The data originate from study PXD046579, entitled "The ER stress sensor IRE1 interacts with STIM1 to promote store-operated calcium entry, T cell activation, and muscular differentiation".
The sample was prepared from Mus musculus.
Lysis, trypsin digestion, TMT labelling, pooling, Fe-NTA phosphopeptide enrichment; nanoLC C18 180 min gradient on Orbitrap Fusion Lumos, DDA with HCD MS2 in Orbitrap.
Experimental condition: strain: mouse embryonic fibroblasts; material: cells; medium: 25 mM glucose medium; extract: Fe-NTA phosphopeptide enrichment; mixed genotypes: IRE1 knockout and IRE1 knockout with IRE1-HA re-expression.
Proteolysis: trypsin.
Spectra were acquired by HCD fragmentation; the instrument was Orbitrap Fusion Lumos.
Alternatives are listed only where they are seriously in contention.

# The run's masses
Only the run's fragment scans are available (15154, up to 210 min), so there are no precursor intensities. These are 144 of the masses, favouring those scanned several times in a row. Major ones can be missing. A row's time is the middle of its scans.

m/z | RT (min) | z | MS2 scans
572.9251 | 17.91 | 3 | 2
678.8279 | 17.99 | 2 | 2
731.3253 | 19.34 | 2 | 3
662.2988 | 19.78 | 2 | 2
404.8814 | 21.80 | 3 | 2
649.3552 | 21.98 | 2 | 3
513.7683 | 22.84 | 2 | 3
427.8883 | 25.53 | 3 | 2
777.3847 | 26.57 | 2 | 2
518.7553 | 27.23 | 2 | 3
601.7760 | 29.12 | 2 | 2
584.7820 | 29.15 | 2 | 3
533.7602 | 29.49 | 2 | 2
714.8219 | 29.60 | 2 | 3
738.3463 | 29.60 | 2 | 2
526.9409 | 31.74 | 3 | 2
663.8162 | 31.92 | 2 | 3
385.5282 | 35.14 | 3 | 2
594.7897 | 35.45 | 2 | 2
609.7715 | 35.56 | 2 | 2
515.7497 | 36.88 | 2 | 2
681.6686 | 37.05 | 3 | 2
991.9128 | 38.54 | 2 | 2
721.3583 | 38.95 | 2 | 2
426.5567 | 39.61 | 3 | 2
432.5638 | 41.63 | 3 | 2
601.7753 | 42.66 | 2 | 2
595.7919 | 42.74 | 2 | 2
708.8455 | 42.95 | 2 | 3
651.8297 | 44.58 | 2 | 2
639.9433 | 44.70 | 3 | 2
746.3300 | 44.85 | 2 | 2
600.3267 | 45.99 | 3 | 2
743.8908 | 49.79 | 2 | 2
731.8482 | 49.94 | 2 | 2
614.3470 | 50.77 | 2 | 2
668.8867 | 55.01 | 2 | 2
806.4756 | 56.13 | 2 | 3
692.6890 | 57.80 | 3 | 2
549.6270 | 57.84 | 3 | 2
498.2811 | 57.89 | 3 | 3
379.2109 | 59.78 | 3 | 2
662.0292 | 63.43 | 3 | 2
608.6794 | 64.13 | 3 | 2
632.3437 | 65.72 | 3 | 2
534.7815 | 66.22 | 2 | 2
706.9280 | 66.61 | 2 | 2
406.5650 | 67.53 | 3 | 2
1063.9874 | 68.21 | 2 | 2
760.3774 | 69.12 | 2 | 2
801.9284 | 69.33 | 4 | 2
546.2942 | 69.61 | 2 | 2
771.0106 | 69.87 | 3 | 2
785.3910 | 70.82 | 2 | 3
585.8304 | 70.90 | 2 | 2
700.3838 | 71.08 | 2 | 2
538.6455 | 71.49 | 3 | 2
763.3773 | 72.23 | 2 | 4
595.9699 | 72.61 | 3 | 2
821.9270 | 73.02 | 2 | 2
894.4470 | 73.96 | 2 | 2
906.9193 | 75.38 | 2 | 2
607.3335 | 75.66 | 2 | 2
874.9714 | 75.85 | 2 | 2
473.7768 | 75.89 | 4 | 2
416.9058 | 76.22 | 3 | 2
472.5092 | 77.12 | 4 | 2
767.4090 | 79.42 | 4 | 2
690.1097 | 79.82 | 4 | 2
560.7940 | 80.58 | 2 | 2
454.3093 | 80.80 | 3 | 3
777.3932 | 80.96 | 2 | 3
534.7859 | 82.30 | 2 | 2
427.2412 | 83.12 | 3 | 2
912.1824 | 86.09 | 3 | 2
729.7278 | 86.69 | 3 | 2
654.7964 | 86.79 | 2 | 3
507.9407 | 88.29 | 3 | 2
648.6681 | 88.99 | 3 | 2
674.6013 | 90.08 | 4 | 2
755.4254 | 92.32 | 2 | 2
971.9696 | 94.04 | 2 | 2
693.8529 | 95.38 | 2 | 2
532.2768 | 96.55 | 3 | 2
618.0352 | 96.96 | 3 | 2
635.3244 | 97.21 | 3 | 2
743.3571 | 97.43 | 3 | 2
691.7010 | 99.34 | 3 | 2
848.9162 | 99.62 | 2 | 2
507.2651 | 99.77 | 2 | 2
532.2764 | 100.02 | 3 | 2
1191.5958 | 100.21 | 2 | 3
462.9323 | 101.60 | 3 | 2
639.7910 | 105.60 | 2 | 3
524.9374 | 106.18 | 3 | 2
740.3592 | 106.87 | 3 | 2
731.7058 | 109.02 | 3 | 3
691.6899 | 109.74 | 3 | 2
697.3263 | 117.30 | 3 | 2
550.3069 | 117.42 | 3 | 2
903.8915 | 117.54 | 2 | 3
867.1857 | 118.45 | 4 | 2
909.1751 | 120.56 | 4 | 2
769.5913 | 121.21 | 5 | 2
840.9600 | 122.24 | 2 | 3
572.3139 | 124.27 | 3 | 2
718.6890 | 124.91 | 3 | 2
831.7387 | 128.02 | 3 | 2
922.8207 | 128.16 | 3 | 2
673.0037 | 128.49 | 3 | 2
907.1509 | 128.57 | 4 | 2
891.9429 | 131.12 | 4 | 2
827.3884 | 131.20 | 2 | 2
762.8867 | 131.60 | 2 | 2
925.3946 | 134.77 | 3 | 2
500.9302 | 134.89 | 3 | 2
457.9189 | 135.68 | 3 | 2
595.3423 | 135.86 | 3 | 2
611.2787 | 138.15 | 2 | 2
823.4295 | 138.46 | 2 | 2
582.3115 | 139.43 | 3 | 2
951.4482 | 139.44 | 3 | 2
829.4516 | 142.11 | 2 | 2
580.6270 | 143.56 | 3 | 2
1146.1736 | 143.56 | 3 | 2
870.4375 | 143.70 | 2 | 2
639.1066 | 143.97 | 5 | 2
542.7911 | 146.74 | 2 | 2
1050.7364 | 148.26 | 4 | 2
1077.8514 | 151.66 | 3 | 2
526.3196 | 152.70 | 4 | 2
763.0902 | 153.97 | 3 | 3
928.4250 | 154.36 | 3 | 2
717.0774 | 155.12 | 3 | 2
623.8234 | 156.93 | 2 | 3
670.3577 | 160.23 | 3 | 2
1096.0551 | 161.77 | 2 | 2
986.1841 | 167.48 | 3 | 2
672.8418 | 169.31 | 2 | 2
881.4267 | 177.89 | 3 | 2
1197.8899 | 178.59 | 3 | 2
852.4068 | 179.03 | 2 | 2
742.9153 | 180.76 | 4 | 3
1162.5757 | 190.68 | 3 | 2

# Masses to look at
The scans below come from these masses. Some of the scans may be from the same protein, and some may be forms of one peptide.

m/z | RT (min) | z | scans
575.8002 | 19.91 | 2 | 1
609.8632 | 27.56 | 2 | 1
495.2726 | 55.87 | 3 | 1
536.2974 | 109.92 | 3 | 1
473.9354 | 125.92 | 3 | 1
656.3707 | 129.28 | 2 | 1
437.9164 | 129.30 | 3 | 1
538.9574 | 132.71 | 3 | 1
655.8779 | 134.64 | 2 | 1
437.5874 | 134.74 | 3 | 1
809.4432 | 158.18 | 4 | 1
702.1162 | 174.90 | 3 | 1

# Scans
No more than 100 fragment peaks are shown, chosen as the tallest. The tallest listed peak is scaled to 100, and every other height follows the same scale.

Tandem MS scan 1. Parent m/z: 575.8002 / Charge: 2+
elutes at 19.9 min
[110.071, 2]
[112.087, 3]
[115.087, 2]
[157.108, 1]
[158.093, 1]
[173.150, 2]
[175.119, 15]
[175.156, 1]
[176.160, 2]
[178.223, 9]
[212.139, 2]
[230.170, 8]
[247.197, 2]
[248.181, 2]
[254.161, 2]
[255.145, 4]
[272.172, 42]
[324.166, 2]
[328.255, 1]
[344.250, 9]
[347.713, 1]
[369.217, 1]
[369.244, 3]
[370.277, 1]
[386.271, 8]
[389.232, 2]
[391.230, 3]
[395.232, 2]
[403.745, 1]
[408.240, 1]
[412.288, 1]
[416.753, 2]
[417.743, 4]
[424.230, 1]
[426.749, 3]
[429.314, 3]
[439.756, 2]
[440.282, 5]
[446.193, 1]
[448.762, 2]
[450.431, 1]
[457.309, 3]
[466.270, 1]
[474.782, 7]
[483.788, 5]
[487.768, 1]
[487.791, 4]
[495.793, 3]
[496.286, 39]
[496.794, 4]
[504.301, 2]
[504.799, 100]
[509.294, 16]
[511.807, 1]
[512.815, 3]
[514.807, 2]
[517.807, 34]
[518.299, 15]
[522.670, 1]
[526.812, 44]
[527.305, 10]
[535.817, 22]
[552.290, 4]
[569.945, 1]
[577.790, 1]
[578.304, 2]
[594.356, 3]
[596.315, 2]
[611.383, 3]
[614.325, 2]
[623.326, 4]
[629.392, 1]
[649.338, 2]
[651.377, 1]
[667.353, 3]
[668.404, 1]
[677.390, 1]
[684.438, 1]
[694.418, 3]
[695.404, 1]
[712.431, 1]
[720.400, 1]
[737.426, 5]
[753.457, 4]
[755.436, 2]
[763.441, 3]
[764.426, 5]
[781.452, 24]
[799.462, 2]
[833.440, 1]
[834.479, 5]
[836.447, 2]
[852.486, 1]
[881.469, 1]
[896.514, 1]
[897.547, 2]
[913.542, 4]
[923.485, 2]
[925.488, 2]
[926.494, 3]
Matched peaks:
112.087,immonium R-NH3
157.108,y1-H2O
158.093,y1-NH3
175.119,y1
230.170,whole tag
254.161,y2-H2O
255.145,y2-NH3
272.172,y2
347.713,b5-H2O++
386.271,b1
391.230,b6-H3PO4++
429.314,a2
439.756,b7-H3PO4++
440.282,b2-NH3
457.309,b2
526.812,p-H3PO4++
594.356,b4-NH3
596.315,y6-H3PO4
611.383,b4
667.353,y7-H3PO4
684.438,a5
694.418,b5-H2O
695.404,b5-NH3
712.431,b5
781.452,b6-H3PO4
ID: (tmt)-RAPGTS(ph)PR
Assignment confidence: near certain, 99%
Not ruled out: none close
From: Btk-PH-domain binding protein (Mllt1, Q9ERL0)

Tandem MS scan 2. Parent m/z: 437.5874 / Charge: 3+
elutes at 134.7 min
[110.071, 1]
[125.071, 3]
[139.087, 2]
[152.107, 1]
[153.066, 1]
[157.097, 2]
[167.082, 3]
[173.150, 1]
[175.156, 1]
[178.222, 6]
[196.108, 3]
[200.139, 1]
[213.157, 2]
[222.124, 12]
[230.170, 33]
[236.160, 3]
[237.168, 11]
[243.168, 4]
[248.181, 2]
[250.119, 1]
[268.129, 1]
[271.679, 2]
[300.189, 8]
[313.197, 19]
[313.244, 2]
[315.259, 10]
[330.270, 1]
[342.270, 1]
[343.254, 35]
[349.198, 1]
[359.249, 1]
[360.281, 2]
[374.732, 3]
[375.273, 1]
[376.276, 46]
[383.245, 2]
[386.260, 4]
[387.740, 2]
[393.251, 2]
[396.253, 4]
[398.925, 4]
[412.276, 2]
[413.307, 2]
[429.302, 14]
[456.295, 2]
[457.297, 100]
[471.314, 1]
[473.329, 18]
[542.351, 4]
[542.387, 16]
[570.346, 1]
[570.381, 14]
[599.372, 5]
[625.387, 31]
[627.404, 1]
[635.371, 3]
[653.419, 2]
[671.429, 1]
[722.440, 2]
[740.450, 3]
Matched peaks:
230.170,whole tag
237.168,y2++
271.679,y3-H3PO4++
315.259,a1
343.254,b1
359.249,y1-NH3
376.276,y1
429.302,a2
457.297,b2
473.329,y2
542.351,y3-H3PO4
542.387,a3
570.381,b3
653.419,b4-H2O
671.429,b4
740.450,b5-H3PO4
ID: (tmt)-LNLTS(ph)PK(tmt)
Assignment confidence: near certain, 99%
Not ruled out: none close
From: Ankyrin repeat and KH domain containing 1 (Ankhd1, E9PUR0)

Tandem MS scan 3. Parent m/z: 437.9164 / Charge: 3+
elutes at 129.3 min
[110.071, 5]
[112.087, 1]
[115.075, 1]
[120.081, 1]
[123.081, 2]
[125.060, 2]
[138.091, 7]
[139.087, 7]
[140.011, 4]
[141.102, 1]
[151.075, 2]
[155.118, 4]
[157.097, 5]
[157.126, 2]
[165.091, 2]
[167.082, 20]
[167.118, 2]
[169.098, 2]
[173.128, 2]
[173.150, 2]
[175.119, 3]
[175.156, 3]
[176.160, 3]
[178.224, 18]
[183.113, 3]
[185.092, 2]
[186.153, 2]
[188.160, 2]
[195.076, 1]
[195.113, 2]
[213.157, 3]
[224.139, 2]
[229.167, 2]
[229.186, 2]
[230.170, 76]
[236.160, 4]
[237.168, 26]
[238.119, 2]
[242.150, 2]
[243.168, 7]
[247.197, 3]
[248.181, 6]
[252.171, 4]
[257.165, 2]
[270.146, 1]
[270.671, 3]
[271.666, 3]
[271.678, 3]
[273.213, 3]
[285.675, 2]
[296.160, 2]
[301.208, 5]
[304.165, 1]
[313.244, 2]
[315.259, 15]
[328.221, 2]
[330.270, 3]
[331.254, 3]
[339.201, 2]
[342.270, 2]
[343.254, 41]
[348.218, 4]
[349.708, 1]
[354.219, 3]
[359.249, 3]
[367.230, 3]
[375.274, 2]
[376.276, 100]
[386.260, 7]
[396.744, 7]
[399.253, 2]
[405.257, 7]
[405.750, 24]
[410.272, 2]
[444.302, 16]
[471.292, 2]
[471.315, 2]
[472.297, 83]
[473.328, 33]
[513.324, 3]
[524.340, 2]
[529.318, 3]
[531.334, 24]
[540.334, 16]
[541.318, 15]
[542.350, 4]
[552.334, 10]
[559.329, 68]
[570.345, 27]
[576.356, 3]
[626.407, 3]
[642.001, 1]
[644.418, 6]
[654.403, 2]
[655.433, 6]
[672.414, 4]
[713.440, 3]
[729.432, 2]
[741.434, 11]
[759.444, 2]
Matched peaks:
230.170,whole tag
237.168,y2++
271.678,y3-H3PO4++
315.259,a1
328.221,y4-H3PO4++
343.254,b1
359.249,y1-NH3
376.276,y1
405.257,p-H3PO4+++
444.302,a2
472.297,b2
473.328,y2
531.334,a3
541.318,b3-H2O
542.350,y3-H3PO4
559.329,b3
644.418,a4
654.403,b4-H2O
655.433,y4-H3PO4
672.414,b4
741.434,b5-H3PO4
ID: (tmt)-LESLS(ph)PK(tmt)
Assignment confidence: near certain, 99%
Not ruled out: none close
From: Btk-PH-domain binding protein (Mllt1, Q9ERL0)

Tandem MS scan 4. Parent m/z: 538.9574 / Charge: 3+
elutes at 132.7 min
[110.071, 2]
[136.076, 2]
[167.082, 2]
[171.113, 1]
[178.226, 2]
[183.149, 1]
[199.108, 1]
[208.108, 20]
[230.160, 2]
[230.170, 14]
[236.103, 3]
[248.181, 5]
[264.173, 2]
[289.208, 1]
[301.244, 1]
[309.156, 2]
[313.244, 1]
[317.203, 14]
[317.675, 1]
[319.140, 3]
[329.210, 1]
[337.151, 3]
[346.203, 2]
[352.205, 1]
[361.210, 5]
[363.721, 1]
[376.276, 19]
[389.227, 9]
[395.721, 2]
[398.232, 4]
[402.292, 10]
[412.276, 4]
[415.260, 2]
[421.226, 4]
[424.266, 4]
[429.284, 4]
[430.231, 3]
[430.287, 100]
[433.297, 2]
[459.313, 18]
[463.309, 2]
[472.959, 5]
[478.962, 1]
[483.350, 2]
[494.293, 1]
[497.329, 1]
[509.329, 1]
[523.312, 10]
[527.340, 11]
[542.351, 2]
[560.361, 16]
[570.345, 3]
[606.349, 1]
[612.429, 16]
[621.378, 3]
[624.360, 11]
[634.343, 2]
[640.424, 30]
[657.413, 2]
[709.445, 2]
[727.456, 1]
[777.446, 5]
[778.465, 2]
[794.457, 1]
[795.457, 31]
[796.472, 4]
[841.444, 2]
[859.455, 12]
Matched peaks:
171.113,internal PT-CO
199.108,internal PT
230.170,whole tag
289.208,a1
317.203,b1
329.210,y4-CH4SO++
352.205,y4-H2O++
361.210,y4++
376.276,y1
395.721,y5-H3PO4++
402.292,a2
412.276,b2-H2O
430.287,b2
459.313,y2-CH4SO
509.329,b3-H2O
523.312,y2
527.340,b3
560.361,y3-CH4SO
606.349,y3-H2O
612.429,a4
624.360,y3
640.424,b4
657.413,y4-CH4SO
709.445,b5-H2O
727.456,b5
796.472,b6-H3PO4
ID: (tmt)-SLPLSS(ph)PTM(ox)K(tmt)
Assignment confidence: near certain, 98%
Not ruled out: none close
From: Ankyrin repeat and KH domain containing 1 (Ankhd1, E9PUR0)

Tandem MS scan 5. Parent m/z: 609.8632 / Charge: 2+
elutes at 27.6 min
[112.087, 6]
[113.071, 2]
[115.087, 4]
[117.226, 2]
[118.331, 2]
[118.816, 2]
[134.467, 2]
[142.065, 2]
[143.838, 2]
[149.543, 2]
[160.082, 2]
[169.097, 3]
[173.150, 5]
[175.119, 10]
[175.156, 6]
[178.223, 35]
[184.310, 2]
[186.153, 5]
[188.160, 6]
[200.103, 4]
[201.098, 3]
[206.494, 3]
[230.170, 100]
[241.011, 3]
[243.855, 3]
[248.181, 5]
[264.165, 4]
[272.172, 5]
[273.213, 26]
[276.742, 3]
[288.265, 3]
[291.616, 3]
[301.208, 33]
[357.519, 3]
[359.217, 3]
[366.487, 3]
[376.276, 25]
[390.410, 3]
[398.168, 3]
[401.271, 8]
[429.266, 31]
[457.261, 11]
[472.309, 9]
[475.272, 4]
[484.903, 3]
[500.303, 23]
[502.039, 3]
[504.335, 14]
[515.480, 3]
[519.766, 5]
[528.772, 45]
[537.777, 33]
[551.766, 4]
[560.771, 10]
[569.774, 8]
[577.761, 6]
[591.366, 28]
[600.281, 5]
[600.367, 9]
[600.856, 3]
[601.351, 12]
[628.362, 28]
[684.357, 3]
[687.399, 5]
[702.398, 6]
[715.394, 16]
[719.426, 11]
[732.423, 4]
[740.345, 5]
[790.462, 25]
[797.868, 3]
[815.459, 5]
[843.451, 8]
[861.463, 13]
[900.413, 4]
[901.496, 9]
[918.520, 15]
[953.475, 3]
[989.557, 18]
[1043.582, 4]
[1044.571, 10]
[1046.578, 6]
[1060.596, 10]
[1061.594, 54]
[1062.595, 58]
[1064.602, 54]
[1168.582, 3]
Matched peaks:
230.170,whole tag
273.213,a1
301.208,b1
376.276,y1
401.271,a2
429.266,b2
472.309,a3
500.303,b3
504.335,y2
591.366,y3
600.367,a4
600.856,p-H2O++
601.351,p-NH3++
628.362,b4
687.399,a5
702.398,y4-NH3
715.394,b5
719.426,y4
790.462,y5
815.459,a6
843.451,b6
901.496,y6-NH3
918.520,y6
ID: (tmt)-AQAQSQK(tmt)
Assignment confidence: near certain, 99%
Not ruled out: none close
From: Large ribosomal subunit protein eL34 (Rpl34, Q9D1R9) (or a close relative)

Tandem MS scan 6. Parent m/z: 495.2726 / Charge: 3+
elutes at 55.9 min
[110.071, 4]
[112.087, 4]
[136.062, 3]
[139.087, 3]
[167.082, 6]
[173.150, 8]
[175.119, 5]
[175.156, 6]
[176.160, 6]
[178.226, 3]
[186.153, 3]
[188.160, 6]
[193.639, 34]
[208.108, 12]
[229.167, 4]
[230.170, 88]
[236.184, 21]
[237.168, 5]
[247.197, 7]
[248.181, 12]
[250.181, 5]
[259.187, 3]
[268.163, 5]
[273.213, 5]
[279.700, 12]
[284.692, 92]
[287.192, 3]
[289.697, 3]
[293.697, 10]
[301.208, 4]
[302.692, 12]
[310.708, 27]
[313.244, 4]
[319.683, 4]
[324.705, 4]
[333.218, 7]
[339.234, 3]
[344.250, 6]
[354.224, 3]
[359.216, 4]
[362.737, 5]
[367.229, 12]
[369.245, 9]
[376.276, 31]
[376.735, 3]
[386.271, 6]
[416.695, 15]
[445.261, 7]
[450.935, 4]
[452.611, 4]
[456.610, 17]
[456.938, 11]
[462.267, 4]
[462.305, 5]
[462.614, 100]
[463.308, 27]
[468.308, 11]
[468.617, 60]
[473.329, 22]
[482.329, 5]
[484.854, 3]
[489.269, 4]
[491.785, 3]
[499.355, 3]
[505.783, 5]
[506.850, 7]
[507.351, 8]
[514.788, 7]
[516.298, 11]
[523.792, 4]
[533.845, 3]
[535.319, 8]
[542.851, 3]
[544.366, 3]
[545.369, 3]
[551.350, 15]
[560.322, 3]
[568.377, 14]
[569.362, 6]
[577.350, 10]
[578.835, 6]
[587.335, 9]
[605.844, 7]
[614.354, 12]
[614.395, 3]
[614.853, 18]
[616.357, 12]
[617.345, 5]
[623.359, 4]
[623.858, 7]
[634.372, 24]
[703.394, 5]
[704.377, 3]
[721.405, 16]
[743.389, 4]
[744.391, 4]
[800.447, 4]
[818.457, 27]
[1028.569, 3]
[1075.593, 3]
Matched peaks:
112.087,immonium R-NH3
193.639,b1++
230.170,whole tag
250.181,b2++
284.692,b3-H3PO4++
333.218,b4-H3PO4++
376.276,y1
376.735,b5-H3PO4++
386.271,b1
462.267,b7-H3PO4++
462.614,p-H3PO4+++
463.308,y2
482.329,b2-NH3
489.269,p-H2O+++
499.355,b2
505.783,b8-H3PO4++
560.322,y3-NH3
568.377,b3-H3PO4
577.350,y3
616.357,y4-H2O
617.345,y4-NH3
634.372,y4
703.394,y5-H2O
704.377,y5-NH3
721.405,y5
800.447,y6-H2O
818.457,y6
ID: (tmt)-RLS(ph)PSGNSK(tmt)
Assignment confidence: near certain, 99%
Not ruled out: none close
From: Aprataxin and PNK-like factor (Aplf, Q9D842)

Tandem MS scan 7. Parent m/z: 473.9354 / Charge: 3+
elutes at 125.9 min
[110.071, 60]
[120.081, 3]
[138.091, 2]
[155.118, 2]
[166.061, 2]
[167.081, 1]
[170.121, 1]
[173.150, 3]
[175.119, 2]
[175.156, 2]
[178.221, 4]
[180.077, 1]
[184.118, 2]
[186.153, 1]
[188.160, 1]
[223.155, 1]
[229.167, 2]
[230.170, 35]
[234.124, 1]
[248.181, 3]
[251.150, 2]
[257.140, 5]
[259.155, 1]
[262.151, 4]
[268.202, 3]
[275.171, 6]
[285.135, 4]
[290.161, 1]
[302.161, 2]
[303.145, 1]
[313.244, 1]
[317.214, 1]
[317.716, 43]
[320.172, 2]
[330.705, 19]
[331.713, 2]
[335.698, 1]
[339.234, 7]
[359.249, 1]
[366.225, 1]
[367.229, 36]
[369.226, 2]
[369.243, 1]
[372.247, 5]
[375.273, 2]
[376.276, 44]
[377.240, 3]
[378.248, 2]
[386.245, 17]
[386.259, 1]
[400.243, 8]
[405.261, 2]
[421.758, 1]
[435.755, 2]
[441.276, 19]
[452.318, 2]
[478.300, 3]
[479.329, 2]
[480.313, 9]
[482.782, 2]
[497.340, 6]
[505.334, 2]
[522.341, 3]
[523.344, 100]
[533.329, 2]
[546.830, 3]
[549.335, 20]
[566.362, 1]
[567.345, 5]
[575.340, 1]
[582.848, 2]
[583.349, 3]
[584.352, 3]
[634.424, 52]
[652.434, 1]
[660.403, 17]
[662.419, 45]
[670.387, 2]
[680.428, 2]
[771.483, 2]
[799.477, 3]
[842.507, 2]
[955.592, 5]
Matched peaks:
110.071,immonium H
120.081,immonium F
184.118,b1++
223.155,internal IH-CO
230.170,whole tag
251.150,internal IH
257.140,internal HF-CO
275.171,b3-H3PO4++
285.135,internal HF
330.705,y3++
331.713,b4-H3PO4++
339.234,a1
359.249,y1-NH3
367.229,b1
376.276,y1
400.243,b5-H3PO4++
421.758,y5-H3PO4++
441.276,p-H3PO4+++
452.318,a2
478.300,y6-H3PO4++
480.313,b2
505.334,y2-H2O
523.344,y2
549.335,b3-H3PO4
660.403,y3
662.419,b4-H3PO4
799.477,b5-H3PO4
842.507,y5-H3PO4
955.592,y6-H3PO4
ID: (tmt)-HIS(ph)IHFK(tmt)
Assignment confidence: near certain, 99%
Not ruled out: none close
From: Biliverdin reductase A (Blvra, Q9CY64)

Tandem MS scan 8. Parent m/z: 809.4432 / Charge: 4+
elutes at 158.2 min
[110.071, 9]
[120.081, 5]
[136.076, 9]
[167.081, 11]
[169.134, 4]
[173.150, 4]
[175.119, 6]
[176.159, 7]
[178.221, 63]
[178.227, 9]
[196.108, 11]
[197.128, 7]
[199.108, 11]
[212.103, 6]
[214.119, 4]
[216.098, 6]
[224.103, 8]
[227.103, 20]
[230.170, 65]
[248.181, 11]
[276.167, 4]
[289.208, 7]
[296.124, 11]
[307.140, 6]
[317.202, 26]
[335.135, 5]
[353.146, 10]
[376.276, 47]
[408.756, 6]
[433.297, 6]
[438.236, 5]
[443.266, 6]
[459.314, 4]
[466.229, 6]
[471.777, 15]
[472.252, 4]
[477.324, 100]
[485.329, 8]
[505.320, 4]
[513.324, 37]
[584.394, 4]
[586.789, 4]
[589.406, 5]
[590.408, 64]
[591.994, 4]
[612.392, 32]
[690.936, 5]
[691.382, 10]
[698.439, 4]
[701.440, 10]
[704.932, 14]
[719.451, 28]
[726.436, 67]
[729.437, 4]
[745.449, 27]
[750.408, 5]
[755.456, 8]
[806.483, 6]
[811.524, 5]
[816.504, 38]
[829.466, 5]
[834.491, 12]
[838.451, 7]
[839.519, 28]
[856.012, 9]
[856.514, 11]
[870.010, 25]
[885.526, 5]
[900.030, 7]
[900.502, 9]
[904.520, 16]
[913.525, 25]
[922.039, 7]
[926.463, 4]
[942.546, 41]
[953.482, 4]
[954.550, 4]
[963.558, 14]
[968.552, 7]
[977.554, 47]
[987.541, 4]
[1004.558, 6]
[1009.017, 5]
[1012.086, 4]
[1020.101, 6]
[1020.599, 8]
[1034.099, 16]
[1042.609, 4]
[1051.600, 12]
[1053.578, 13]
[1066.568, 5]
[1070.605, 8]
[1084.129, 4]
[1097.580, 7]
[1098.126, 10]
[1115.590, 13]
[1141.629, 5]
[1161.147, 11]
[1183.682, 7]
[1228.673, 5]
Matched peaks:
169.134,internal PV-CO
197.128,internal PV
199.108,internal PE-CO
214.119,internal VN
216.098,internal SQ
227.103,internal PE
230.170,whole tag
289.208,a1
317.202,b1
376.276,y1
408.756,y5++
443.266,y6-H3PO4++
459.314,y2-H2O
471.777,y7-H3PO4++
477.324,y2
485.329,a3
513.324,b3
584.394,a4
590.408,y3
612.392,b4
698.439,a5
701.440,y4-H2O
704.932,b9++
719.451,y4
726.436,b5
755.456,b10++
811.524,a6
816.504,y5
829.466,internal PDK(tmt)TTG
834.491,b12++
839.519,b6
870.010,b13++
885.526,y6-H3PO4
904.520,b14-H2O++
913.525,b14++
942.546,y7-H3PO4
968.552,b15-H2O++
977.554,b15++
1034.099,b16++
1051.600,b8
1070.605,y8-H3PO4
1098.126,b17++
1161.147,b19-H3PO4++
1183.682,y9-H3PO4
ID: (tmt)-SPVVNLPDK(tmt)TTGASQLQGS(ph)PEITK(tmt)
Assignment confidence: near certain, 99%
Not ruled out: none close
From: Aprataxin and PNK-like factor (Aplf, Q9D842)

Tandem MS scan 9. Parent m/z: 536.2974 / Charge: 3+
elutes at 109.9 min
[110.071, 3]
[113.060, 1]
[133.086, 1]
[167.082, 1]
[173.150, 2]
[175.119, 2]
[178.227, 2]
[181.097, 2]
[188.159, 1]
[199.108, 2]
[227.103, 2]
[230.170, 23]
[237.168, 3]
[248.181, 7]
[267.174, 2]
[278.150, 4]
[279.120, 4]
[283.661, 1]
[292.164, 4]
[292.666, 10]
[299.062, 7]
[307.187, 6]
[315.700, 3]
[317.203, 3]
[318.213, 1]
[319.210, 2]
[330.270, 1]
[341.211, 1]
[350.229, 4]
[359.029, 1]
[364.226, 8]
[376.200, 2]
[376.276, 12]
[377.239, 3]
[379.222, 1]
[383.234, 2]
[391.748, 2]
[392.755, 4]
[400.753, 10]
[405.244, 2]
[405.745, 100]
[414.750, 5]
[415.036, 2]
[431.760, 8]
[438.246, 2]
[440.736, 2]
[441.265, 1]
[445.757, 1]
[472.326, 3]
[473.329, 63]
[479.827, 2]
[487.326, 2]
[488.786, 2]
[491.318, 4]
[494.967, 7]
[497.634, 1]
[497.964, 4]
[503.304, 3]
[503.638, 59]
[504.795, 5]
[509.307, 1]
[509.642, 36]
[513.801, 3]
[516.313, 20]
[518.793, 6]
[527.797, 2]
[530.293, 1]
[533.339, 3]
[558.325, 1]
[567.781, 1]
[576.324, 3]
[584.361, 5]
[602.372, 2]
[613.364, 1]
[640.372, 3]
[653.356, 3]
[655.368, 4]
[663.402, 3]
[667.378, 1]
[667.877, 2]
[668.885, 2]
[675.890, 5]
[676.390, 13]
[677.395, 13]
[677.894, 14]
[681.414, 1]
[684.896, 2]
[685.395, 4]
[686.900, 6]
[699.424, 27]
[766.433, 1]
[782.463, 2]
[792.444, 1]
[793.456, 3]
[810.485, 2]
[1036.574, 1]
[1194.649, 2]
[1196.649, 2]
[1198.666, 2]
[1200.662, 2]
Matched peaks:
199.108,internal PE-CO
227.103,internal PE
230.170,whole tag
237.168,y2++
267.174,b2++
307.187,b3-NH3++
315.700,b3++
341.211,y4-H2O++
364.226,b4++
376.276,y1
377.239,b1
405.745,b5-H3PO4++
473.329,y2
488.786,y7-H3PO4++
503.638,p-H3PO4+++
516.313,b2-NH3
518.793,b7-H3PO4++
530.293,p-H2O+++
533.339,b2
567.781,b7++
584.361,y3-H2O
602.372,y3
613.364,b3-NH3
681.414,y4-H2O
699.424,y4
782.463,y5-H3PO4
810.485,b5-H3PO4
1036.574,b7-H3PO4
ID: (tmt)-FRPPT(ph)PEPK(tmt)
Assignment confidence: near certain, 99%
Not ruled out: none close
From: Large ribosomal subunit protein mL45 (Mrpl45, Q9D0Q7)

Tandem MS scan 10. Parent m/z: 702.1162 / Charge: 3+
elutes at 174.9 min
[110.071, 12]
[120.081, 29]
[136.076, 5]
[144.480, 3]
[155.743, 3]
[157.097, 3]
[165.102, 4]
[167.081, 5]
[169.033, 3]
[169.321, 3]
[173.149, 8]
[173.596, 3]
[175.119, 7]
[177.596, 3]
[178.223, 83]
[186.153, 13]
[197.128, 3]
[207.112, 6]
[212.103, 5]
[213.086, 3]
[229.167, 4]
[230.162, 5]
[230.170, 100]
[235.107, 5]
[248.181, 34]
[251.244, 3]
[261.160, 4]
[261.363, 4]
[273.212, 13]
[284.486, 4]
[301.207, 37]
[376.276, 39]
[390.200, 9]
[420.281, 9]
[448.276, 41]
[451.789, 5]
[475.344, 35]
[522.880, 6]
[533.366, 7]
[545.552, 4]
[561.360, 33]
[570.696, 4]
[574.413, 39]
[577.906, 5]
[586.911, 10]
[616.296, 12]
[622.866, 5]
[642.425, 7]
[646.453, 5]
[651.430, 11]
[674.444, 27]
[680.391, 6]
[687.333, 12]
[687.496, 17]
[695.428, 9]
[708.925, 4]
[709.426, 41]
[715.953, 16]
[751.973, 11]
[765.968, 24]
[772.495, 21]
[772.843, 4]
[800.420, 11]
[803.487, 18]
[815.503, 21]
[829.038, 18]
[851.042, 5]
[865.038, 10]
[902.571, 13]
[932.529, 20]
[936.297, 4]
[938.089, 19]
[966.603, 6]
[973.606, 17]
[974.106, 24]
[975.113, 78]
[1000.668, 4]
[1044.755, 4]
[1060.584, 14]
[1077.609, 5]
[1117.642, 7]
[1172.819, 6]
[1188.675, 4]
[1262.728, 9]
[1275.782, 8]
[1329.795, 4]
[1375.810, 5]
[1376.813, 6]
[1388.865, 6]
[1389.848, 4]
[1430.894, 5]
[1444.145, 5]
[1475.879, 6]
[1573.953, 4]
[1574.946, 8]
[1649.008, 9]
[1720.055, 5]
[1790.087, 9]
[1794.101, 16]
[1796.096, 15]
Matched peaks:
120.081,immonium F
230.170,whole tag
261.160,internal FL
273.212,a1
301.207,b1
376.276,y1
420.281,a2
448.276,b2
475.344,y2
522.880,y5++
533.366,a3
561.360,b3
574.413,y3
586.911,y6++
642.425,y7-H2O++
646.453,a4
651.430,y7++
674.444,b4
687.496,y4
709.426,b8++
715.953,y8++
765.968,b9++
772.495,y9++
803.487,b5
815.503,b10++
829.038,y10++
865.038,b11++
902.571,y11++
932.529,b6
1044.755,y5
1060.584,b7
1172.819,y6
1430.894,y8
ID: (tmt)-AFLIEEQK(tmt)IVVK(tmt)
Assignment confidence: near certain, 99%
Not ruled out: none close
From: Large ribosomal subunit protein eL34 (Rpl34, Q9D1R9)

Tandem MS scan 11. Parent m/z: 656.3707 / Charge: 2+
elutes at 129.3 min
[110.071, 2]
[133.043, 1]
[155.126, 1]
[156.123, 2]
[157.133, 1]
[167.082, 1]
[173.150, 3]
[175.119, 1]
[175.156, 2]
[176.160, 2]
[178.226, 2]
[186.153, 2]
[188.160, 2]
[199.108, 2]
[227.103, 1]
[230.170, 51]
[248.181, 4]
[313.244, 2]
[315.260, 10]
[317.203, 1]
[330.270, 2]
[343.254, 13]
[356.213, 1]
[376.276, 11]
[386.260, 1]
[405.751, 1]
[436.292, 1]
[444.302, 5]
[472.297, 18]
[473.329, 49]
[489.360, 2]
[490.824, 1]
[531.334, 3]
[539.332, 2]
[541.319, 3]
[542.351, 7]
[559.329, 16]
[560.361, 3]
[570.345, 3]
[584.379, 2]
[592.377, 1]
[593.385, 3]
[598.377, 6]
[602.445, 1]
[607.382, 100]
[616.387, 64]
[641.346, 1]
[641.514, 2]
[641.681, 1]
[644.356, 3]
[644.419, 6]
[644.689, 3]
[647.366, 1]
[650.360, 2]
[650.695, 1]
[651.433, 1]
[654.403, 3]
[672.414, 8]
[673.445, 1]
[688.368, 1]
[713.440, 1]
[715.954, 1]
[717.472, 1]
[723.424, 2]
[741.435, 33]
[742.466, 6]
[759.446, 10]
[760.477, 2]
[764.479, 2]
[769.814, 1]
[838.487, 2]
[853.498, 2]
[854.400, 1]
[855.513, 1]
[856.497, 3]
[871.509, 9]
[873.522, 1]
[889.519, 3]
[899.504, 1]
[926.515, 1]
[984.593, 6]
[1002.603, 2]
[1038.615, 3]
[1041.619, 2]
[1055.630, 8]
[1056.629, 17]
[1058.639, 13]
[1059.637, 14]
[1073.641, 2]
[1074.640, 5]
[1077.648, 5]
The same neutral mass as scan 3, at another charge and at about the same time. Recurring here: scan 3's b1, b2, b3, b4, y1 and y2.
Matched peaks:
230.170,whole tag
315.260,a1
343.254,b1
376.276,y1
444.302,a2
472.297,b2
473.329,y2
531.334,a3
541.319,b3-H2O
542.351,y3-H3PO4
559.329,b3
607.382,p-H3PO4++
644.419,a4
647.366,p-H2O++
654.403,b4-H2O
672.414,b4
741.435,b5-H3PO4
742.466,y5-H3PO4
838.487,b6-H3PO4
871.509,y6-H3PO4
ID: (tmt)-LESLS(ph)PK(tmt)
Assignment confidence: near certain, 98%
Not ruled out: none close
From: Btk-PH-domain binding protein (Mllt1, Q9ERL0)

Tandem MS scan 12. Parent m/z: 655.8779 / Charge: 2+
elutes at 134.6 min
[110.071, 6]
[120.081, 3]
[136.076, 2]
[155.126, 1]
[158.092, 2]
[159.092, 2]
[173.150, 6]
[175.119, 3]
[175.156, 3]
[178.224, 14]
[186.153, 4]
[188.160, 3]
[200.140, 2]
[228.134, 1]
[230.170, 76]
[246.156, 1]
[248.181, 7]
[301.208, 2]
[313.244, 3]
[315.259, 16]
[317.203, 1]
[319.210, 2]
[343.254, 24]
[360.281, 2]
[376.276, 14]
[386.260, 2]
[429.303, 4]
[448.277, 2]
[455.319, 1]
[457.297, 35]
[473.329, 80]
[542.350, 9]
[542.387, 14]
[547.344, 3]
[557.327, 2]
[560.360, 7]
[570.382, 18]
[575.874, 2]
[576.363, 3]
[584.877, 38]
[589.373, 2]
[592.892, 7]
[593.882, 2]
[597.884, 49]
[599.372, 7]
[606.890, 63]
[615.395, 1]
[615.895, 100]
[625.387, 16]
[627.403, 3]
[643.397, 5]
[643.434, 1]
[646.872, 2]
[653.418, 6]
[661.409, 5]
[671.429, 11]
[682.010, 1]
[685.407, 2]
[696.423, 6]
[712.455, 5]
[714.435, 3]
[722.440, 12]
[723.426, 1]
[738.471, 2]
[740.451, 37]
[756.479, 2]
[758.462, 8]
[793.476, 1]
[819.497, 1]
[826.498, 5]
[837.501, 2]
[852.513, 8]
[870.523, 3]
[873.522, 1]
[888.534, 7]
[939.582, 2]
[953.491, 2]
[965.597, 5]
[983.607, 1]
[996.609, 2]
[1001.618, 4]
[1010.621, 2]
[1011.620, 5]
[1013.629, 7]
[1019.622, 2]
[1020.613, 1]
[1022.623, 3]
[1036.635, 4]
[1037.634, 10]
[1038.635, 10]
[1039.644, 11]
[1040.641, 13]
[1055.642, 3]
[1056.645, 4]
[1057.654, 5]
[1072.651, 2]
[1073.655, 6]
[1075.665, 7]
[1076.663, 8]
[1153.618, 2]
Same neutral mass as scan 2, at another charge and at about the same time. Shared peaks include scan 2's b1, b2, b3, b4, y1 and y2.
Matched peaks:
230.170,whole tag
315.259,a1
343.254,b1
376.276,y1
429.303,a2
455.319,y2-H2O
457.297,b2
473.329,y2
542.350,y3-H3PO4
542.387,a3
570.382,b3
606.890,p-H3PO4++
643.397,y4-H3PO4
643.434,a4
646.872,p-H2O++
653.418,b4-H2O
671.429,b4
740.451,b5-H3PO4
756.479,y5-H3PO4
837.501,b6-H3PO4
870.523,y6-H3PO4
ID: (tmt)-LNLTS(ph)PK(tmt)
Assignment confidence: very likely, 90%
Not ruled out: (tmt)-LNLT(ph)SPK(tmt) (long shot, 5%)
The site of the modification is ambiguous.
From: Ankyrin repeat and KH domain containing 1 (Ankhd1, E9PUR0)

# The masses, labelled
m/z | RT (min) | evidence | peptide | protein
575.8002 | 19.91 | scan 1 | (tmt)-RAPGTS(ph)PR | Mllt1
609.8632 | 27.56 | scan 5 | (tmt)-AQAQSQK(tmt) | Rpl34 (or a close relative)
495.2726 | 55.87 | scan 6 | (tmt)-RLS(ph)PSGNSK(tmt) | Aplf
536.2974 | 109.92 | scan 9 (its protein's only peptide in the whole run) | (tmt)-FRPPT(ph)PEPK(tmt) | Mrpl45 (rests on one peptide)
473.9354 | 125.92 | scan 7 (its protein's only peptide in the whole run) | (tmt)-HIS(ph)IHFK(tmt) | Blvra (rests on one peptide)
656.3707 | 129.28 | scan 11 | (tmt)-LESLS(ph)PK(tmt) | Mllt1
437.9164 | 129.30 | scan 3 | (tmt)-LESLS(ph)PK(tmt) | Mllt1
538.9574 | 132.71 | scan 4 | (tmt)-SLPLSS(ph)PTM(ox)K(tmt) | Ankhd1
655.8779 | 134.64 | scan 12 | (tmt)-LNLTS(ph)PK(tmt) (site uncertain) | Ankhd1
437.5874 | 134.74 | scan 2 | (tmt)-LNLTS(ph)PK(tmt) | Ankhd1
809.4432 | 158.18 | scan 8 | (tmt)-SPVVNLPDK(tmt)TTGASQLQGS(ph)PEITK(tmt) | Aplf
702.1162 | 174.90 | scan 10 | (tmt)-AFLIEEQK(tmt)IVVK(tmt) | Rpl34

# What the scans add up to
- Scans 1, 3 and 11: 2 peptides of Btk-PH-domain binding protein (Mllt1, Q9ERL0). These scans cover residues 257-263 and 302-309 of its 547 residues.
- Scans 2, 4 and 12: 2 peptides of Ankyrin repeat and KH domain containing 1 (Ankhd1, E9PUR0). These scans cover residues 1664-1680 of its 2548 residues.
- Scans 5 and 10: 2 peptides of Large ribosomal subunit protein eL34 (Rpl34, Q9D1R9). These scans cover residues 94-105 and 109-115 of its 117 residues. 1 of the peptides could also come from a close relative.
- Scans 6 and 8: 2 peptides of Aprataxin and PNK-like factor (Aplf, Q9D842). These scans cover residues 131-154 and 236-244 of its 499 residues.